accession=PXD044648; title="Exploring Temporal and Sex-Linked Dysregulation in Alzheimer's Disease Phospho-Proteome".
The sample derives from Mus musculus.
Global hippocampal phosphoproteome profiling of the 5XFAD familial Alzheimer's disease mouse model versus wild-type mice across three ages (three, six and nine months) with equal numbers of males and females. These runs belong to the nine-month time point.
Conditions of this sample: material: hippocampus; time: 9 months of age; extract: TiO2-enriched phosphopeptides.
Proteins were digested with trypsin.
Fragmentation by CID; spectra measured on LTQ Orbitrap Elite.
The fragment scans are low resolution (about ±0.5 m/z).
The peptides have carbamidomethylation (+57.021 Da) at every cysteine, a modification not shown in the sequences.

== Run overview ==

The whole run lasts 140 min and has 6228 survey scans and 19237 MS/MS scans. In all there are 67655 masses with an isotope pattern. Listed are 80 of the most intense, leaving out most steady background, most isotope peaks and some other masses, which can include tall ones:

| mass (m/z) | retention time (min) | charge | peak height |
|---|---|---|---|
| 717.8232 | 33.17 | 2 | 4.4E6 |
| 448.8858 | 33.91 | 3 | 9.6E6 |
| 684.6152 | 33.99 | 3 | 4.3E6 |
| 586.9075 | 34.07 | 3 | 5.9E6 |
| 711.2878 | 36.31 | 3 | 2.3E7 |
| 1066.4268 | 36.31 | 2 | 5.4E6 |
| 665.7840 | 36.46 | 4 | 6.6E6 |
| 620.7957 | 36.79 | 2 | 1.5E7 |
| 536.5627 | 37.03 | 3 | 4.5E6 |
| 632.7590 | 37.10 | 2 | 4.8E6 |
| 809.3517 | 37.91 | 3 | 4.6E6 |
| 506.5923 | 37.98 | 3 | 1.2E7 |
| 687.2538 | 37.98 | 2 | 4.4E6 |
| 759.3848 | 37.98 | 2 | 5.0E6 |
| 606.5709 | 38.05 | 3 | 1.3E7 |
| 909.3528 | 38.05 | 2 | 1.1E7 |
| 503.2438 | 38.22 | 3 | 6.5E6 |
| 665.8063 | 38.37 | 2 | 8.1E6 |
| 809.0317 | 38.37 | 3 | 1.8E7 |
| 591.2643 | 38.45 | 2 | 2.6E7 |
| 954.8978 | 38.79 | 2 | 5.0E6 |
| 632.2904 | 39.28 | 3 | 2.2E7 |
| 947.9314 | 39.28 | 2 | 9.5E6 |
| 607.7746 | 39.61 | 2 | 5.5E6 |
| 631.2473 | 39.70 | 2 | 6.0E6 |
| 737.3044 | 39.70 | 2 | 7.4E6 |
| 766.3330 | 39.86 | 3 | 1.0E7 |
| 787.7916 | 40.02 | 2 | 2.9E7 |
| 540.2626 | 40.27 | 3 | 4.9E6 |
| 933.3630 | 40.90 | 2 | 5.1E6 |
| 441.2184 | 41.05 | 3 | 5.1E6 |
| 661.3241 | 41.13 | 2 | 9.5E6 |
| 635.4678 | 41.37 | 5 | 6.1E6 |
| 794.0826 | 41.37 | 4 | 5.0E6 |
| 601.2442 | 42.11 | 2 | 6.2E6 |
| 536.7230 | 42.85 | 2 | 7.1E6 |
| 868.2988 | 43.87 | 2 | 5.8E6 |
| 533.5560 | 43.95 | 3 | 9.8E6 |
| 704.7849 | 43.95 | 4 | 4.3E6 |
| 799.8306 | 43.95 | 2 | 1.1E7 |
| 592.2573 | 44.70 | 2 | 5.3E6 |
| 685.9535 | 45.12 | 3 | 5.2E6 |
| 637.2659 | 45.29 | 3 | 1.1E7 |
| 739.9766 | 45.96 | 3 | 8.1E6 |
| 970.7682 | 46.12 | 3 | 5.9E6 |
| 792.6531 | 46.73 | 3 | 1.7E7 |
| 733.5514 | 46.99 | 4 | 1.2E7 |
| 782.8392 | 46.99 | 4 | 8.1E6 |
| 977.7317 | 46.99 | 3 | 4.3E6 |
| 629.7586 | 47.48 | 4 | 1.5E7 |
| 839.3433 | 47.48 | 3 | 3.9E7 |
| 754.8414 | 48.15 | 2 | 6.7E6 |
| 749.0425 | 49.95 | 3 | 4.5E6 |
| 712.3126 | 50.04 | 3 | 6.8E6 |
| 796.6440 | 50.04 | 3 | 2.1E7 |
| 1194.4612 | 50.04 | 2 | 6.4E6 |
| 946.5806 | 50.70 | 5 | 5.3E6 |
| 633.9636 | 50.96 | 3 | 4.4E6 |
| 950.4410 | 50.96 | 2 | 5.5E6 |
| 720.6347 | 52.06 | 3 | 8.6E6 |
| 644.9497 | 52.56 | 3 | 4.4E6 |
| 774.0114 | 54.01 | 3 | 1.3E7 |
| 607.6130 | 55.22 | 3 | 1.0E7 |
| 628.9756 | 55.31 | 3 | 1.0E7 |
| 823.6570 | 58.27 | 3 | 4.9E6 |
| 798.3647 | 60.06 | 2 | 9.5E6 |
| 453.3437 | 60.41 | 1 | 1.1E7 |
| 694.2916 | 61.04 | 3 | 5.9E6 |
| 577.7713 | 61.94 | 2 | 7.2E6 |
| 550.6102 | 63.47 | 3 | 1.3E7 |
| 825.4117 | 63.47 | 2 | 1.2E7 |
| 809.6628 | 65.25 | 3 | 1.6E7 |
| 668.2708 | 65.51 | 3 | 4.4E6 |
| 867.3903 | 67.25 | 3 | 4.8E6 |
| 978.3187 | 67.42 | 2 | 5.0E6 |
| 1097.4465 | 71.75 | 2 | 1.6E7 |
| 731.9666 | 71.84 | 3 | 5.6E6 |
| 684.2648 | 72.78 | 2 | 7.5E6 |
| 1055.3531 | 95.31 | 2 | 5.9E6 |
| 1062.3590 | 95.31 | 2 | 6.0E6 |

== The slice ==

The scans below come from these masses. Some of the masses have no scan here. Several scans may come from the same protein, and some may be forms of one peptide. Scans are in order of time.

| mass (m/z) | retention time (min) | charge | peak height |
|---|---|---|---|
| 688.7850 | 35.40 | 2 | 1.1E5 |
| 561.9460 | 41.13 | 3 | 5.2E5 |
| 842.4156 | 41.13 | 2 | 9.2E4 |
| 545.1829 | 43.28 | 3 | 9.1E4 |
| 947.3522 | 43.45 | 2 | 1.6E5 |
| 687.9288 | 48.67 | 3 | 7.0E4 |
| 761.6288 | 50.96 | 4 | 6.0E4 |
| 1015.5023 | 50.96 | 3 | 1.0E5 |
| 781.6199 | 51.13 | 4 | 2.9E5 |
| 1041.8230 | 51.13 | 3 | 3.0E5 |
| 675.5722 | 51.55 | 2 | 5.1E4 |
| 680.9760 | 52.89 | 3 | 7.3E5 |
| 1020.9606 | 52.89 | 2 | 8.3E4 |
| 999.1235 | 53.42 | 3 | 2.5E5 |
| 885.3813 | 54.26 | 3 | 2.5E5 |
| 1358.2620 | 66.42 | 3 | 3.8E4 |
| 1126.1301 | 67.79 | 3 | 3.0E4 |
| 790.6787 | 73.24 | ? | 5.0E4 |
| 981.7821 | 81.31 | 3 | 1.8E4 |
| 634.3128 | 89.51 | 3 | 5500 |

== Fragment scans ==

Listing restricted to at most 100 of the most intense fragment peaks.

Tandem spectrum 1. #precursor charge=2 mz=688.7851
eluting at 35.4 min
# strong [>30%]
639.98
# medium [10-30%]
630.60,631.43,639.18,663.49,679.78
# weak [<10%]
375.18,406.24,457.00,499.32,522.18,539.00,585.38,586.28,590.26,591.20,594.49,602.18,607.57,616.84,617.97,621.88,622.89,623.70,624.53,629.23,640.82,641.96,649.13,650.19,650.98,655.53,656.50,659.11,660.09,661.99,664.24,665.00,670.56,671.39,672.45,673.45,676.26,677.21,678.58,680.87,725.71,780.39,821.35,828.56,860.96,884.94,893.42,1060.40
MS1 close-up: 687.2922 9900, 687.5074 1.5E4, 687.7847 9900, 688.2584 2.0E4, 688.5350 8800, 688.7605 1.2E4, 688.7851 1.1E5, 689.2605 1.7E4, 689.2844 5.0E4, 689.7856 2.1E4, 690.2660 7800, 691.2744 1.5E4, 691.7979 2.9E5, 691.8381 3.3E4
Explained peaks:
780.39 → y8
893.42 → y9 +L
499.32 → b4-H3PO4
639.98 → precursor-H3PO4++
679.78 → precursor-H2O++
Putative peptide: RCS[Phospho]LTGSEGSSR
Estimated probability: 95%
Source protein: Probable G-protein coupled receptor 162 (Gpr162, Q3UN16)

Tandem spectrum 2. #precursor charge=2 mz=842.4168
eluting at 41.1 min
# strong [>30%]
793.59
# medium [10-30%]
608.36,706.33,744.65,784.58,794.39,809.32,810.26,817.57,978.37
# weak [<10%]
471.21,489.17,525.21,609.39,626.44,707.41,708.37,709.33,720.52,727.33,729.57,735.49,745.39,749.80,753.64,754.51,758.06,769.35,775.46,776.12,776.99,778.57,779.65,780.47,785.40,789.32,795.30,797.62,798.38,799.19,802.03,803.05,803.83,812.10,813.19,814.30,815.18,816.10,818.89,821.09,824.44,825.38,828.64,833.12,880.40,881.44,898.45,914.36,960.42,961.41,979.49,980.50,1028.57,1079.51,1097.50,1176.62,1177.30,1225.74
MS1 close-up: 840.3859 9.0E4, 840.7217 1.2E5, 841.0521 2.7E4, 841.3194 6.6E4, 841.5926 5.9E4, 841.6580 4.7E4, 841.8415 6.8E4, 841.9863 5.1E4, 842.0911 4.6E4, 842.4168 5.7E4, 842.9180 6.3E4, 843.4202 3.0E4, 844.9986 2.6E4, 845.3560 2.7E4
Explained peaks:
489.17 → y5
784.58 → y7 +KS[Phospho]
978.37 → y9 +PP
706.33 → b6
880.40 → y9-H3PO4
960.42 → y9-H2O
608.36 → b6-H3PO4
793.59 → precursor-H3PO4++
707.41 → b6 13C
979.49 → y9 13C
Putative peptide: VAVVRT[Phospho]PPKS[Phospho]PSASK
Estimated probability: 90%
Other possibilities: VAVVRT[Phospho]PPKSPSAS[Phospho]K (prob. 5%)
These differ only in where the modification sits.
Source protein: Microtubule-associated protein tau (Mapt, P10637)

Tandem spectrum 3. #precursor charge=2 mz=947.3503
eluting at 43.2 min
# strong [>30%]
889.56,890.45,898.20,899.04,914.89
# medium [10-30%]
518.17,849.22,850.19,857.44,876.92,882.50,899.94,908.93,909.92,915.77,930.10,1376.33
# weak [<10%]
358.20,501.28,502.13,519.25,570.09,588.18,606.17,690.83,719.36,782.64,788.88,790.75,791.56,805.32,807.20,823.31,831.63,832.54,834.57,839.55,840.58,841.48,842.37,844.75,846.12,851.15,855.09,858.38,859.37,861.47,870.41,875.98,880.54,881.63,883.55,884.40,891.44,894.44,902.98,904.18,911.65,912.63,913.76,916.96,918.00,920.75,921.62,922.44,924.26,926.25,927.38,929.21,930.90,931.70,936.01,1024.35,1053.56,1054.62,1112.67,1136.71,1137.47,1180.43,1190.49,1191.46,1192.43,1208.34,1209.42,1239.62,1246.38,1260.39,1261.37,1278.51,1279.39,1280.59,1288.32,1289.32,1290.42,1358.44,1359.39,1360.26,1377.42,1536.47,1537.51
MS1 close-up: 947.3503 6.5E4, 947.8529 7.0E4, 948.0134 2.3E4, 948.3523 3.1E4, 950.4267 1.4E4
Explained peaks:
358.20 → y3 +PNK
518.17 → y4 +C
857.44 → y7 +PEI
1024.35 → y8 +S[Phospho]
1288.32 → y10 +PS[Phospho]
606.17 → b6
1376.33 → b12
1536.47 → b13 +C
926.25 → y8-H3PO4
1190.49 → y10-H3PO4
588.18 → b6-H2O
1278.51 → b12-H3PO4
1358.44 → b12-H2O
1359.39 → b12-NH3
898.20 → precursor-H3PO4++
519.25 → y4 13C
858.38 → y7 13C
927.38 → y8-H3PO4 13C
1279.39 → b12-H3PO4 13C
1289.32 → y10 13C
1360.26 → b12-NH3 13C
1377.42 → b12 13C
1537.51 → b13 13C
Putative peptide: SETSSNPS[Phospho]S[Phospho]PEICPNK
Estimated probability: 30%
Other possibilities: SETSS[Phospho]NPSS[Phospho]PEICPNK (prob. 30%); SETS[Phospho]SNPSS[Phospho]PEICPNK (prob. 25%); S[Phospho]ETSSNPSS[Phospho]PEICPNK (prob. 10%)
These differ only in where the modification sits.
Source protein: Rap1 GTPase-activating protein 2 (Rap1gap2, Q5SVL6)

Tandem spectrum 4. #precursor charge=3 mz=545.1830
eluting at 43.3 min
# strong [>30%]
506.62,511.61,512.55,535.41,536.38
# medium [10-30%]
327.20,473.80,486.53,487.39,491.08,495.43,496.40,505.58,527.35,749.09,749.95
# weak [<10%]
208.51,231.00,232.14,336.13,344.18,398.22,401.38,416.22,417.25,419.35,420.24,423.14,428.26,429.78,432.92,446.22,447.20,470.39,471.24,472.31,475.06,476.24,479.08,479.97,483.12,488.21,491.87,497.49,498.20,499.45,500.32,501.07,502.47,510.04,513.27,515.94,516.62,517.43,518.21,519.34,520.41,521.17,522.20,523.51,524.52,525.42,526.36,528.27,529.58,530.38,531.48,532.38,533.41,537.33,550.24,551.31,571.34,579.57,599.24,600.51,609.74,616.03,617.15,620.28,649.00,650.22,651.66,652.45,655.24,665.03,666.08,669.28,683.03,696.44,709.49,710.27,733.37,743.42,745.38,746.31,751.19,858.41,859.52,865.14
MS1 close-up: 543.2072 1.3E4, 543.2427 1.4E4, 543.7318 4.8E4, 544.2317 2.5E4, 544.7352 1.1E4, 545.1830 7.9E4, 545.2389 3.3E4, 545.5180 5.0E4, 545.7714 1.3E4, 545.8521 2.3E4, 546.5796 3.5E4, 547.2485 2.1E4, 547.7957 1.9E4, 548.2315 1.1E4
Explained peaks:
416.22 → y4
491.08 → b9++
519.34 → b10++ +G
327.20 → y7-H3PO4++
512.55 → precursor-H3PO4+++
Putative peptide: SGYSS[Phospho]PGS[Phospho]PGT[Phospho]PGSR
Estimated probability: 50%
Other possibilities: SGYSS[Phospho]PGS[Phospho]PGTPGS[Phospho]R (prob. 20%); SGYS[Phospho]SPGS[Phospho]PGT[Phospho]PGSR (prob. 5%); SGYSS[Phospho]PGSPGT[Phospho]PGS[Phospho]R (prob. 5%)
These differ only in where the modification sits.
Source protein: Microtubule-associated protein tau (Mapt, P10637)

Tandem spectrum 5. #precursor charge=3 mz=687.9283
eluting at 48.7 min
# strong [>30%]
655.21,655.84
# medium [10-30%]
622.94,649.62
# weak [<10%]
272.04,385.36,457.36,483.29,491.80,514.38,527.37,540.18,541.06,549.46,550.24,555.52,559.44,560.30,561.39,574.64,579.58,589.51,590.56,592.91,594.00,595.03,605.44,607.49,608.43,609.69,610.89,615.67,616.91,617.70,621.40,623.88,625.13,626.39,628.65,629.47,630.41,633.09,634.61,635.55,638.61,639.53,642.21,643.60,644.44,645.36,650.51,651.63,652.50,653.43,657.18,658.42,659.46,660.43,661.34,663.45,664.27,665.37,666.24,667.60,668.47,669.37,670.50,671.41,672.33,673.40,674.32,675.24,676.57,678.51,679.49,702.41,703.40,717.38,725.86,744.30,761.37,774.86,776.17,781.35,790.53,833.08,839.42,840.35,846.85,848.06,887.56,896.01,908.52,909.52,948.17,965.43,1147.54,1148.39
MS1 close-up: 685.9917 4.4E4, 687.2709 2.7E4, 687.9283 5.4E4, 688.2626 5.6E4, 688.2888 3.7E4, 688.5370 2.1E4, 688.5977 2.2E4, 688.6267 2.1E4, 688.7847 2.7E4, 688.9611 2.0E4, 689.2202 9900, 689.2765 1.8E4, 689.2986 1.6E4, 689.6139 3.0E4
Explained peaks:
272.04 → y2 +PR
629.47 → y5 +DEI
457.36 → b9++
717.38 → b13++
774.86 → b14++ +D
839.42 → b15++ +E
610.89 → b12-H3PO4++
725.86 → b14-H3PO4++
846.85 → b16-H3PO4++
655.21 → precursor-H3PO4+++
Putative peptide: [Gln->pyro-Glu]-QGGGDHQIHS[Phospho]AS[Phospho]DDEIPR
Estimated probability: 99%
Source protein: BTB/POZ domain-containing protein 8 (Btbd8, D3YUB6)

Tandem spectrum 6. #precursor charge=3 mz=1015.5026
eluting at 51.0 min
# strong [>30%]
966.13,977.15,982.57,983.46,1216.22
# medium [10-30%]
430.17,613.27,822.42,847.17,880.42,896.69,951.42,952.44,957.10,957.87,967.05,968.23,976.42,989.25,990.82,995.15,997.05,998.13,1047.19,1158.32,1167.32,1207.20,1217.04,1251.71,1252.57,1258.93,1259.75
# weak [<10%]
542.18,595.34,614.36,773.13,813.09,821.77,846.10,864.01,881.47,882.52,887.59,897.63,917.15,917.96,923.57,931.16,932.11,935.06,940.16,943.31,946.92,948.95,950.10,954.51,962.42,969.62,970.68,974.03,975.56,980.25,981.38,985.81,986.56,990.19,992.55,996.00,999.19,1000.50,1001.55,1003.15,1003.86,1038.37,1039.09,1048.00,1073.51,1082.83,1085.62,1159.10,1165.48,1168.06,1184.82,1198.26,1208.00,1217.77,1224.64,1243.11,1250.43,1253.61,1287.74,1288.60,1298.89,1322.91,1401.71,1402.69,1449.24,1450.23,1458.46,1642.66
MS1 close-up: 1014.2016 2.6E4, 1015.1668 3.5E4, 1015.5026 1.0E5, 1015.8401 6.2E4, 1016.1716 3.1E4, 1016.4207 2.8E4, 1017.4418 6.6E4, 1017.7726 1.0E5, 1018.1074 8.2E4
Explained peaks:
430.17 → y4
1165.48 → y11
1642.66 → y16
1047.19 → y21++
1216.22 → y25++
1251.71 → y26++ +A
542.18 → b6
613.27 → b7 +A
880.42 → b10 +PAV
951.42 → b11 +A
1401.71 → b16
847.17 → b19++ +PGH
896.69 → b20++ +V
940.16 → b21++ +S
1207.20 → y25-H2O++
595.34 → b7-H2O
931.16 → b21-H2O++
1258.93 → b28-H3PO4++
998.13 → y21-H3PO4++ or y20++
1082.83 → y22++ or y23-H3PO4++
1167.32 → y25-H3PO4++ or y24++
982.57 → precursor-H3PO4+++
614.36 → b7 13C
881.47 → b10 13C
952.44 → b11 13C
1402.69 → b16 13C
Putative peptide: KAEAAAAPAVAPGPAQPGHVSPTPATTS[Phospho]PGEK via the M+1 peak
Estimated probability: 45%
Other possibilities: KAEAAAAPAVAPGPAQPGHVS[Phospho]PTPATTSPGEK via the M+1 peak (prob. 30%); KAEAAAAPAVAPGPAQPGHVSPT[Phospho]PATTSPGEK via the M+1 peak (prob. 10%); KAEAAAAPAVAPGPAQPGHVSPTPAT[Phospho]TSPGEK via the M+1 peak (prob. 5%)
These differ only in where the modification sits.
Source protein: Numb-like protein (Numbl, O08919)

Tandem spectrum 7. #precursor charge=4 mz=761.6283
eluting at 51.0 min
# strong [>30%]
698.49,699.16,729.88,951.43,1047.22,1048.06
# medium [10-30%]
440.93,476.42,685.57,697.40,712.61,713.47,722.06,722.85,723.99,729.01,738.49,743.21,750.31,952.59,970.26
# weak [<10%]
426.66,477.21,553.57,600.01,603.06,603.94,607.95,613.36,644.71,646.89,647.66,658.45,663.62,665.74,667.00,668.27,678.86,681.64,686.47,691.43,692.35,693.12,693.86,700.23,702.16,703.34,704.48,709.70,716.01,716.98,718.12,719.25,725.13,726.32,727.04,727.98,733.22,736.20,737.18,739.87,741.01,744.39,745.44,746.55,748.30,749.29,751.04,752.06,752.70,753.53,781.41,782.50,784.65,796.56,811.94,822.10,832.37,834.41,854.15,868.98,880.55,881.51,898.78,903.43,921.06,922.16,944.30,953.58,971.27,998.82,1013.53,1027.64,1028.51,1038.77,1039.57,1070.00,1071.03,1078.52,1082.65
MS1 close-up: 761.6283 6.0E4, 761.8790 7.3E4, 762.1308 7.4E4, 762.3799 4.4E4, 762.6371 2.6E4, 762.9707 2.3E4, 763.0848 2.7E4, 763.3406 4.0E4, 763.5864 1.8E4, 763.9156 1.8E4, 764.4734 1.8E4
Explained peaks:
970.26 → y19++
1047.22 → y21++ +PG
698.49 → y21+++
613.36 → b7
781.41 → b9 +PA
880.55 → b10 +V
440.93 → b10++
951.43 → b11 +A
476.42 → b11++
750.31 → b17++
782.50 → b9 13C
881.51 → b10 13C
952.59 → b11 13C
Putative peptide: KAEAAAAPAVAPGPAQPGHVS[Phospho]PTPATTSPGEK
Estimated probability: 70%
Other possibilities: KAEAAAAPAVAPGPAQPGHVSPTPATTS[Phospho]PGEK (prob. 10%); KAEAAAAPAVAPGPAQPGHVSPT[Phospho]PATTSPGEK (prob. 5%)
These differ only in where the modification sits.
Source protein: Numb-like protein (Numbl, O08919)

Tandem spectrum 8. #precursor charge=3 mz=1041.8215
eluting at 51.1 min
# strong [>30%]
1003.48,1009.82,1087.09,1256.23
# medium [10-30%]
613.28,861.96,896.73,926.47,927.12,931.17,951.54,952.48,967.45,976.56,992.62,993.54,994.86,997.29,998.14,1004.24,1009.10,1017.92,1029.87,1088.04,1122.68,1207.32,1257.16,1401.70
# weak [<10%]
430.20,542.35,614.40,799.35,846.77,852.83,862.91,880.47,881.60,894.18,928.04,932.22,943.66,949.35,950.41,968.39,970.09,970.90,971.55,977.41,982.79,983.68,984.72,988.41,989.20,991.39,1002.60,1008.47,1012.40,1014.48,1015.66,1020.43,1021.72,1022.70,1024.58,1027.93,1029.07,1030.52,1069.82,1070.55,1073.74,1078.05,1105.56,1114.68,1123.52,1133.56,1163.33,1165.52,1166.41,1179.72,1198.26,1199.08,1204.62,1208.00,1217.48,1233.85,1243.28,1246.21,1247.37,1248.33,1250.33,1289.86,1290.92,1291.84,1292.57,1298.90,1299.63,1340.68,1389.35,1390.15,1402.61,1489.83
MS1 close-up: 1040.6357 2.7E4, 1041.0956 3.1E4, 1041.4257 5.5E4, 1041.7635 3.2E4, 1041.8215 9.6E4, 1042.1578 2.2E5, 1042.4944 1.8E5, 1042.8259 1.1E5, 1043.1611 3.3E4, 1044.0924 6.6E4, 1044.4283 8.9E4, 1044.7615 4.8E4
Explained peaks:
430.20 → y4
799.35 → y7 +TTS[Phospho]
967.45 → y9 +PA
1165.52 → y11 +PT
861.96 → y16++
1087.09 → y21++
1122.68 → y22++ +A
1256.23 → y25++ +PAV
542.35 → b6
613.28 → b7 +A
880.47 → b10 +PAV
951.54 → b11 +A
1105.56 → b13 +PG
1401.70 → b16 +PAQ
896.73 → b20++
949.35 → y9-H2O
1389.35 → y29-H2O++
1298.90 → b28-H3PO4++
931.17 → b21-H3PO4++ or b29+++
1207.32 → y25-H3PO4++ or y24++
1009.10 → precursor-H3PO4+++
614.40 → b7 13C
881.60 → b10 13C
950.41 → y9-H2O 13C
952.48 → b11 13C
968.39 → y9 13C
1166.41 → y11 13C
1402.61 → b16 13C
Putative peptide: KAEAAAAPAVAPGPAQPGHVS[Phospho]PTPATTS[Phospho]PGEK
Estimated probability: 70%
Other possibilities: KAEAAAAPAVAPGPAQPGHVS[Phospho]PTPAT[Phospho]TSPGEK (prob. 10%); KAEAAAAPAVAPGPAQPGHVS[Phospho]PTPATT[Phospho]SPGEK (prob. 5%)
These differ only in where the modification sits.
Source protein: Numb-like protein (Numbl, O08919)

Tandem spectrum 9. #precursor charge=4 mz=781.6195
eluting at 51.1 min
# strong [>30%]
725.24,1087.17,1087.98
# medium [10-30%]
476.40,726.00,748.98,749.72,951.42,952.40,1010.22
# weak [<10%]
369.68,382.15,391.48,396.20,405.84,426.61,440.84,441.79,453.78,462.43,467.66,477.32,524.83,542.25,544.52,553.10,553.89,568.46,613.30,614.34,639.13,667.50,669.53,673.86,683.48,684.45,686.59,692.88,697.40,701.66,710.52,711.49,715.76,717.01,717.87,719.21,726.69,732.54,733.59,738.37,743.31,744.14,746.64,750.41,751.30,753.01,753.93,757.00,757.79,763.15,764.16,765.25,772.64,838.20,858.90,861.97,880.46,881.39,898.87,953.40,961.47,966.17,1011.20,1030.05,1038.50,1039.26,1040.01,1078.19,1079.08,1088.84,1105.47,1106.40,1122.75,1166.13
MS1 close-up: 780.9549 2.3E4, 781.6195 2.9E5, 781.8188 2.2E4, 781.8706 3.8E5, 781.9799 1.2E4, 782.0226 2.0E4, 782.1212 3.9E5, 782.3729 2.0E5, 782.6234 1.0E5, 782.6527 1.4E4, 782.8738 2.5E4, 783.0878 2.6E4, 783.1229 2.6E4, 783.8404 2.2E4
Explained peaks:
861.97 → y16++
1010.22 → y19++ +PAQ
1087.17 → y21++ +PG
725.24 → y21+++
748.98 → y22+++ +A
613.30 → b7
880.46 → b10 +PAV
440.84 → b10++
951.42 → b11 +A
476.40 → b11++
749.72 → b17++
881.39 → b10 13C
952.40 → b11 13C
Putative peptide: KAEAAAAPAVAPGPAQPGHVS[Phospho]PTPATTS[Phospho]PGEK
Estimated probability: 65%
Other possibilities: KAEAAAAPAVAPGPAQPGHVS[Phospho]PT[Phospho]PATTSPGEK (prob. 5%); KAEAAAAPAVAPGPAQPGHVS[Phospho]PTPATT[Phospho]SPGEK (prob. 5%); KAEAAAAPAVAPGPAQPGHVSPT[Phospho]PATTS[Phospho]PGEK (prob. 5%)
These differ only in where the modification sits.
Source protein: Numb-like protein (Numbl, O08919)

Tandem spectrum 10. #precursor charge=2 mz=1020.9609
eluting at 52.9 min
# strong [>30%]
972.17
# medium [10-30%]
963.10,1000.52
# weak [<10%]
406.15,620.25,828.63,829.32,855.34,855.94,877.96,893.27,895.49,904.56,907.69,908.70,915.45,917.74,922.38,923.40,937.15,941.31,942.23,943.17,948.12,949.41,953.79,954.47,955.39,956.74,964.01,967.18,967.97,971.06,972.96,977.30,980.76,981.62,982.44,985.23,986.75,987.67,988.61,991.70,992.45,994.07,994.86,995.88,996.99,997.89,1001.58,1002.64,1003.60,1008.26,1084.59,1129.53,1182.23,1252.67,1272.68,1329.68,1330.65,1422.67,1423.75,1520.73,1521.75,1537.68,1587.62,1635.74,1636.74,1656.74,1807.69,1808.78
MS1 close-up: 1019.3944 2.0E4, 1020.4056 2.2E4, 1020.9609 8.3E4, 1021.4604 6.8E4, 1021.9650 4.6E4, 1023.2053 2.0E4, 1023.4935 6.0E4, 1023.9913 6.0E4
Explained peaks:
828.63 → y8
1635.74 → b15
904.56 → b17++ +GD
1656.74 → y16-H3PO4
893.27 → y17-H3PO4++
915.45 → b9-H3PO4
1002.64 → b10-H3PO4
1252.67 → b12-H3PO4
1422.67 → b14-H3PO4
1537.68 → b15-H3PO4
972.17 → precursor-H3PO4++
1003.60 → b10-H3PO4 13C
1423.75 → b14-H3PO4 13C
1636.74 → b15 13C
Putative peptide: SAKS[Phospho]EESLTSLHAVDGDSK
Estimated probability: 85%
Other possibilities: S[Phospho]AKSEESLTSLHAVDGDSK (prob. 5%); SAKSEES[Phospho]LTSLHAVDGDSK (prob. 5%)
These differ only in where the modification sits.
Source protein: Rho GTPase-activating protein 32 (Arhgap32, Q811P8)

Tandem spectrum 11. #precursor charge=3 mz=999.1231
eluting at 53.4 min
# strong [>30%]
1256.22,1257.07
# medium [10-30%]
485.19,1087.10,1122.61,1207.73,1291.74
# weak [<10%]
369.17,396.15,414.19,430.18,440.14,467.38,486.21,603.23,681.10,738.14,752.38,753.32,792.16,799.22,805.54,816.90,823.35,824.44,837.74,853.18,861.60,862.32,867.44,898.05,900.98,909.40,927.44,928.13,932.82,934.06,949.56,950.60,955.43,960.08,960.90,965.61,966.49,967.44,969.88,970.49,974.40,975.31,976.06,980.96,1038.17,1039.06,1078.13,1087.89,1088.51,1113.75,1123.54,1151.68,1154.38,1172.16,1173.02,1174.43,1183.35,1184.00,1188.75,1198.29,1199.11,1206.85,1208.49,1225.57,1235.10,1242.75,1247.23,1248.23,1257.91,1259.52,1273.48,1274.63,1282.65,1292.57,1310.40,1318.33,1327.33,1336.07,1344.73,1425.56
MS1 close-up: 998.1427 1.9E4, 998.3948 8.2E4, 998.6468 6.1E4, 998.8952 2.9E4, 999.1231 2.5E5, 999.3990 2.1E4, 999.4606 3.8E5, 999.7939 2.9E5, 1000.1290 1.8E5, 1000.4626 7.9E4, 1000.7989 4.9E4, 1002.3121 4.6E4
Explained peaks:
1087.10 → y21++
1122.61 → y22++ +A
1172.16 → y23++ +V
1207.73 → y24++ +A
1256.22 → y25++ +P
1291.74 → y26++ +A
1327.33 → y27++ +A
485.19 → b6
752.38 → b9 +PAV
823.35 → b10 +A
960.90 → y19-H3PO4++
396.15 → b5-H2O
955.43 → b21-H2O++
486.21 → b6 13C
753.32 → b9 13C
824.44 → b10 13C
Putative peptide: AEAAAAPAVAPGPAQPGHVS[Phospho]PTPATTS[Phospho]PGEK
Estimated probability: 80%
Other possibilities: AEAAAAPAVAPGPAQPGHVS[Phospho]PTPAT[Phospho]TSPGEK (prob. 10%); AEAAAAPAVAPGPAQPGHVS[Phospho]PTPATT[Phospho]SPGEK (prob. 10%)
These differ only in where the modification sits.
Source protein: Numb-like protein (Numbl, O08919)

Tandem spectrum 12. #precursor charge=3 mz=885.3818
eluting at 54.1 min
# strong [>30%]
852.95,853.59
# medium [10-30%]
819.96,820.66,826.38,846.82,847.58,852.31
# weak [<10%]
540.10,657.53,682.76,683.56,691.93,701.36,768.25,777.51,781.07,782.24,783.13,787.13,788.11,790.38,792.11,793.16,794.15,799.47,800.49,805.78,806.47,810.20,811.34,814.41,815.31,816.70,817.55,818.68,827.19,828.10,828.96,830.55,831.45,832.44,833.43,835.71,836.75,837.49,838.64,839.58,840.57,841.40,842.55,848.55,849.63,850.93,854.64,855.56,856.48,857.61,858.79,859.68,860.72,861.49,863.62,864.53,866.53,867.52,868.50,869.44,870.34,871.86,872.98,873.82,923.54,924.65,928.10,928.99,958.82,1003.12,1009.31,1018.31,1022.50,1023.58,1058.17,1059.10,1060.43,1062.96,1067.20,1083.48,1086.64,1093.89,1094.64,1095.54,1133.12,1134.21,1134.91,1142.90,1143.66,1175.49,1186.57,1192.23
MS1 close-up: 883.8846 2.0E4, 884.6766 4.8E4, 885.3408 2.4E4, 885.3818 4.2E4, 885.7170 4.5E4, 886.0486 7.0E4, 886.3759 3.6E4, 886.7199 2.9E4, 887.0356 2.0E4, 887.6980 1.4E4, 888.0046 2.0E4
Explained peaks:
866.53 → y14++
1022.50 → b10
657.53 → b12++ +YK
691.93 → b13-H3PO4++
1142.90 → b21-H3PO4++
852.95 → precursor-H3PO4+++
1023.58 → b10 13C
Putative peptide: AKTDHGAEIVYKS[Phospho]PVVS[Phospho]GDTS[Phospho]PR
Estimated probability: 20%
Other possibilities: AKTDHGAEIVY[Phospho]KS[Phospho]PVVSGDTS[Phospho]PR (prob. 15%); AKTDHGAEIVYKS[Phospho]PVVSGDT[Phospho]S[Phospho]PR (prob. 5%)
These differ only in where the modification sits.
Source protein: Microtubule-associated protein tau (Mapt, P10637), if the peptide is right

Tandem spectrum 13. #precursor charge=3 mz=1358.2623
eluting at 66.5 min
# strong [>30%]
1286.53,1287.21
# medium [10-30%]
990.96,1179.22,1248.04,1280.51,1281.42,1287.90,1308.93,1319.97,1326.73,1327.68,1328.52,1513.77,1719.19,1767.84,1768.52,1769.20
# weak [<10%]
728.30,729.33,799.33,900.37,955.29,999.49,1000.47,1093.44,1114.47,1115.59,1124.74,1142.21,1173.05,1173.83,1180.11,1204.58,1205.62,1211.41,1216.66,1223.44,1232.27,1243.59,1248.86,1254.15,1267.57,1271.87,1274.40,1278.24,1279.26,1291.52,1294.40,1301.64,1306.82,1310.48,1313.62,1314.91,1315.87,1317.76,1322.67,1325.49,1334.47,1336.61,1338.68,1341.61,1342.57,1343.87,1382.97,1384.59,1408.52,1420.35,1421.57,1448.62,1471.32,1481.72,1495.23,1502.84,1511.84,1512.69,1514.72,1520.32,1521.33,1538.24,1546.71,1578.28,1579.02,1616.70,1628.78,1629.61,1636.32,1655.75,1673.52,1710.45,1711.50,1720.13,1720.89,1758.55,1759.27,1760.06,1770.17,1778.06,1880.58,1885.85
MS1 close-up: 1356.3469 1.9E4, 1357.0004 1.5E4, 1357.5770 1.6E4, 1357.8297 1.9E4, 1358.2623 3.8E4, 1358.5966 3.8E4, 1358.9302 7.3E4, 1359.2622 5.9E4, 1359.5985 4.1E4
Explained peaks:
728.30 → y6
799.33 → y7 +A
900.37 → y8 +T
999.49 → y9 +V
1243.59 → y11 +ED
1512.69 → y14 +PTA
990.96 → y18++
1520.32 → y29++
1719.19 → y33++
1767.84 → y34++ +P
1179.22 → y34+++
1286.53 → y37+++ +PPQ
1291.52 → b13
1248.04 → y36-H2O+++
1232.27 → b25-H3PO4++
1769.20 → b35-H2O++
1280.51 → b26-H3PO4++ or y37-H2O+++
729.33 → y6 13C
1000.47 → y9 13C
Putative peptide: ESPPQPPADDGAEEPGSETSDAKST[Phospho]PTAEDVTAPLVDER
Estimated probability: 35%
Other possibilities: ESPPQPPADDGAEEPGSETSDAKS[Phospho]TPTAEDVTAPLVDER (prob. 30%); ESPPQPPADDGAEEPGSETS[Phospho]DAKSTPTAEDVTAPLVDER (prob. 15%); ESPPQPPADDGAEEPGSET[Phospho]SDAKSTPTAEDVTAPLVDER (prob. 10%)
These differ only in where the modification sits.
Source protein: Microtubule-associated protein tau (Mapt, P10637)

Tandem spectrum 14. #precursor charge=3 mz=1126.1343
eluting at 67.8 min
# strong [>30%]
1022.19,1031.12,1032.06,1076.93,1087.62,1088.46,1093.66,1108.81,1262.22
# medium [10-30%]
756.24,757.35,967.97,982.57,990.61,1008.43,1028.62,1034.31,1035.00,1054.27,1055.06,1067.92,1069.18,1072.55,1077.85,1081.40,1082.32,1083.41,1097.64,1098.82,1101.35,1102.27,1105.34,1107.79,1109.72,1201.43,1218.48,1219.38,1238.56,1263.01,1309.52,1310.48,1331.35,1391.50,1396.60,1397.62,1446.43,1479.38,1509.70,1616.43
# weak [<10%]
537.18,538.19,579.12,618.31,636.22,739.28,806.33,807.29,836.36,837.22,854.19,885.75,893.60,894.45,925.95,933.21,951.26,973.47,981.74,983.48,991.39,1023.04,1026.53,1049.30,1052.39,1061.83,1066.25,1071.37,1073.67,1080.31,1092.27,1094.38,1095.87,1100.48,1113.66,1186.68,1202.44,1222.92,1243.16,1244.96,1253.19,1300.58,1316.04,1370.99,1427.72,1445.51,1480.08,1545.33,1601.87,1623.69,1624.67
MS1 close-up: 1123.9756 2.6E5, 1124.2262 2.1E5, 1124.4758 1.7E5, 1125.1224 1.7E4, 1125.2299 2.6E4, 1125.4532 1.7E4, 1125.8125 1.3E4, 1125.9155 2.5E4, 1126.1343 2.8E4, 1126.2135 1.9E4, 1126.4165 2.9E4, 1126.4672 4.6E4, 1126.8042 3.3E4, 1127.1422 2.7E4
Explained peaks:
618.31 → y5
893.60 → y7 +FQ
1008.43 → y8 +D
1238.56 → y10 +DD
1309.52 → y11 +A
1396.60 → y12 +S
1509.70 → y13 +L
1623.69 → y14 +N
1031.12 → y19++
1262.22 → y23++
854.19 → b7
951.26 → b8 +P
1316.04 → b24++
1545.33 → b28++
1601.87 → b29++ +L
1022.19 → y19-H2O++
1253.19 → y23-H2O++
579.12 → b5-H2O
836.36 → b7-H2O
1218.48 → b11-H3PO4
885.75 → b17-H3PO4++
1331.35 → b25-H3PO4++
756.24 → b7-H3PO4 or b13++
1093.66 → precursor-H3PO4+++
1219.38 → b11-H3PO4 13C
1310.48 → y11 13C
1397.62 → y12 13C
1624.67 → y14 13C
Putative peptide: CDGS[Phospho]PRTPPST[Phospho]PPATANLSADDDFQNTDLR
Estimated probability: 30%
Other possibilities: CDGS[Phospho]PRTPPS[Phospho]TPPATANLSADDDFQNTDLR (prob. 25%); CDGS[Phospho]PRTPPSTPPAT[Phospho]ANLSADDDFQNTDLR (prob. 20%); CDGSPRT[Phospho]PPST[Phospho]PPATANLSADDDFQNTDLR (prob. 5%)
These differ only in where the modification sits.
Source protein: Deoxynucleoside triphosphate triphosphohydrolase SAMHD1 (Samhd1, Q60710)

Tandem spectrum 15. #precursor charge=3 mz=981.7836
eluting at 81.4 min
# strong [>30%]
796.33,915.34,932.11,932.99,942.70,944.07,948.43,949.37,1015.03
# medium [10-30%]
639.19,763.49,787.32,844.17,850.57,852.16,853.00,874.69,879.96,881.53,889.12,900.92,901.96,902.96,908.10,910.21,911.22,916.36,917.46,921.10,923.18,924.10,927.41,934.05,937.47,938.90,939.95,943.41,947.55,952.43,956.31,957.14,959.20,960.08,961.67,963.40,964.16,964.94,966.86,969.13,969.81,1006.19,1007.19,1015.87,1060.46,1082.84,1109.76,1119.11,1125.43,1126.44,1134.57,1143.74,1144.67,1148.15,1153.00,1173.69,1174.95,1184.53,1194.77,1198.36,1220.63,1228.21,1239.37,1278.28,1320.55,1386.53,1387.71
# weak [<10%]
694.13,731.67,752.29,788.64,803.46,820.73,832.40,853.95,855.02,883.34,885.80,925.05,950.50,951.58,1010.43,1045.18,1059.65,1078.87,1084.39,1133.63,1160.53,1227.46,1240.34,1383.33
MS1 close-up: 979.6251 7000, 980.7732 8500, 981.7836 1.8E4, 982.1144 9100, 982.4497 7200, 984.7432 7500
Explained peaks:
639.19 → y5
752.29 → y6 +L
951.58 → y8 +AQ
796.33 → y14++
1015.03 → y18++
1143.74 → y20++ +EQ
787.32 → b7
915.34 → b8 +Q
1153.00 → b21++
910.21 → y16++ or b16++
1125.43 → y10 or b10
949.37 → precursor-H3PO4+++
916.36 → b8 13C
Putative peptide: TGLEQEEQPLNLSDS[Phospho]PSSAQLTSEFR
Estimated probability: 50%
Other possibilities: TGLEQEEQPLNLS[Phospho]DSPSSAQLTSEFR (prob. 15%); TGLEQEEQPLNLSDSPSS[Phospho]AQLTSEFR (prob. 10%); TGLEQEEQPLNLSDSPS[Phospho]SAQLTSEFR (prob. 5%)
These differ only in where the modification sits.
Source protein: Nucleolar protein 4 (Nol4, P60954)

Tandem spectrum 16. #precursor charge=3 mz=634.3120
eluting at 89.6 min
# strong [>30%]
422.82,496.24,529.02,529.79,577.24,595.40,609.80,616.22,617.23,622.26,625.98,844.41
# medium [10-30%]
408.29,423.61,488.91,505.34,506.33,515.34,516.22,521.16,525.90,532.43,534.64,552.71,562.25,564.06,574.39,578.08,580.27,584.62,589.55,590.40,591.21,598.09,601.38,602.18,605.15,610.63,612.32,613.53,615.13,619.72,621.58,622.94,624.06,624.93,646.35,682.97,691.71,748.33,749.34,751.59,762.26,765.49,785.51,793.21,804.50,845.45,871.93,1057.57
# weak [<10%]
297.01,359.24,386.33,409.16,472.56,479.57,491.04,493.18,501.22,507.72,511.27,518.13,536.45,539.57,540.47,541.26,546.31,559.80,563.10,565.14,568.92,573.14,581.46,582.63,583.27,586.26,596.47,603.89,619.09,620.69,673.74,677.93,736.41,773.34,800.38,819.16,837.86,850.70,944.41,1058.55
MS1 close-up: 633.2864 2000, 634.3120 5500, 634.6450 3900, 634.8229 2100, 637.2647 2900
Explained peaks:
844.41 → y7
422.82 → y7++
479.57 → y8++ +I
577.24 → y10++ +PV
748.33 → b6
944.41 → b8 +PV
1057.57 → b9 +I
625.98 → b11-H2O++
529.02 → y9++ or b10-H3PO4++
691.71 → y12++ or b12++
1058.55 → b9 13C
Putative peptide: S[Phospho]HSQDIPVIPNLFPEK
Estimated probability: 45%
Other possibilities: SHS[Phospho]QDIPVIPNLFPEK (prob. 40%)
These differ only in where the modification sits.
Source protein: Sodium-dependent multivitamin transporter (Slc5a6, Q5U4D8)

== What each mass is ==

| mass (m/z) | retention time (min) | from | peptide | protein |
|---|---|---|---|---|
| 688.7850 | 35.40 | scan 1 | RCS[Phospho]LTGSEGSSR | Gpr162 |
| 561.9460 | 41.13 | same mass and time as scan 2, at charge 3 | VAVVRT[Phospho]PPKS[Phospho]PSASK (site uncertain) | Mapt |
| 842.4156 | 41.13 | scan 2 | VAVVRT[Phospho]PPKS[Phospho]PSASK (site uncertain) | Mapt |
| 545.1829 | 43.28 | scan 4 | SGYSS[Phospho]PGS[Phospho]PGT[Phospho]PGSR (site uncertain) | Mapt |
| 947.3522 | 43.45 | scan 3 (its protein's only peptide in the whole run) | SETSSNPS[Phospho]S[Phospho]PEICPNK (site uncertain) | Rap1gap2 (rests on one peptide) |
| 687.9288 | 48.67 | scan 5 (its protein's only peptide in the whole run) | [Gln->pyro-Glu]-QGGGDHQIHS[Phospho]AS[Phospho]DDEIPR | Btbd8 (rests on one peptide) |
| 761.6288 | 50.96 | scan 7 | KAEAAAAPAVAPGPAQPGHVS[Phospho]PTPATTSPGEK (site uncertain) | Numbl |
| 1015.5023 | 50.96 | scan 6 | KAEAAAAPAVAPGPAQPGHVSPTPATTS[Phospho]PGEK via the M+1 peak (site uncertain) | Numbl |
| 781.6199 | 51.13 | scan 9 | KAEAAAAPAVAPGPAQPGHVS[Phospho]PTPATTS[Phospho]PGEK (site uncertain) | Numbl |
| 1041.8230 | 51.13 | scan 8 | KAEAAAAPAVAPGPAQPGHVS[Phospho]PTPATTS[Phospho]PGEK (site uncertain) | Numbl |
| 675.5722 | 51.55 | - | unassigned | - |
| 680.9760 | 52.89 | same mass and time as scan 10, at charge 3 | SAKS[Phospho]EESLTSLHAVDGDSK (site uncertain) | Arhgap32 |
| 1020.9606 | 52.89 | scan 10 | SAKS[Phospho]EESLTSLHAVDGDSK (site uncertain) | Arhgap32 |
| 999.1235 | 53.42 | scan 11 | AEAAAAPAVAPGPAQPGHVS[Phospho]PTPATTS[Phospho]PGEK (site uncertain) | Numbl |
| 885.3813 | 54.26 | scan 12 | AKTDHGAEIVYKS[Phospho]PVVS[Phospho]GDTS[Phospho]PR (only a guess) | Mapt, if the peptide is right |
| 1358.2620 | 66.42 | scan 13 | ESPPQPPADDGAEEPGSETSDAKST[Phospho]PTAEDVTAPLVDER (site uncertain) | Mapt |
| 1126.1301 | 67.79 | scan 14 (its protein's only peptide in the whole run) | CDGS[Phospho]PRTPPST[Phospho]PPATANLSADDDFQNTDLR (site uncertain) | Samhd1 (rests on one peptide) |
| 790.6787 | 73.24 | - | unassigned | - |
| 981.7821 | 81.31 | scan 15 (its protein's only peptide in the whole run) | TGLEQEEQPLNLSDS[Phospho]PSSAQLTSEFR (site uncertain) | Nol4 (rests on one peptide) |
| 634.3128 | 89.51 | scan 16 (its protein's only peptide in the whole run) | S[Phospho]HSQDIPVIPNLFPEK (site uncertain) | Slc5a6 (rests on one peptide) |

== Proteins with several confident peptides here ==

- Scans 2, 4 and 13: 3 peptides of Microtubule-associated protein tau (Mapt, P10637). These scans cover residues 34-72, 487-501 and 518-532 of its 733 residues. Scan 12 may belong here too.
- Scans 6, 7, 8, 9 and 11: 2 peptides of Numb-like protein (Numbl, O08919). These scans cover residues 243-274 of its 604 residues.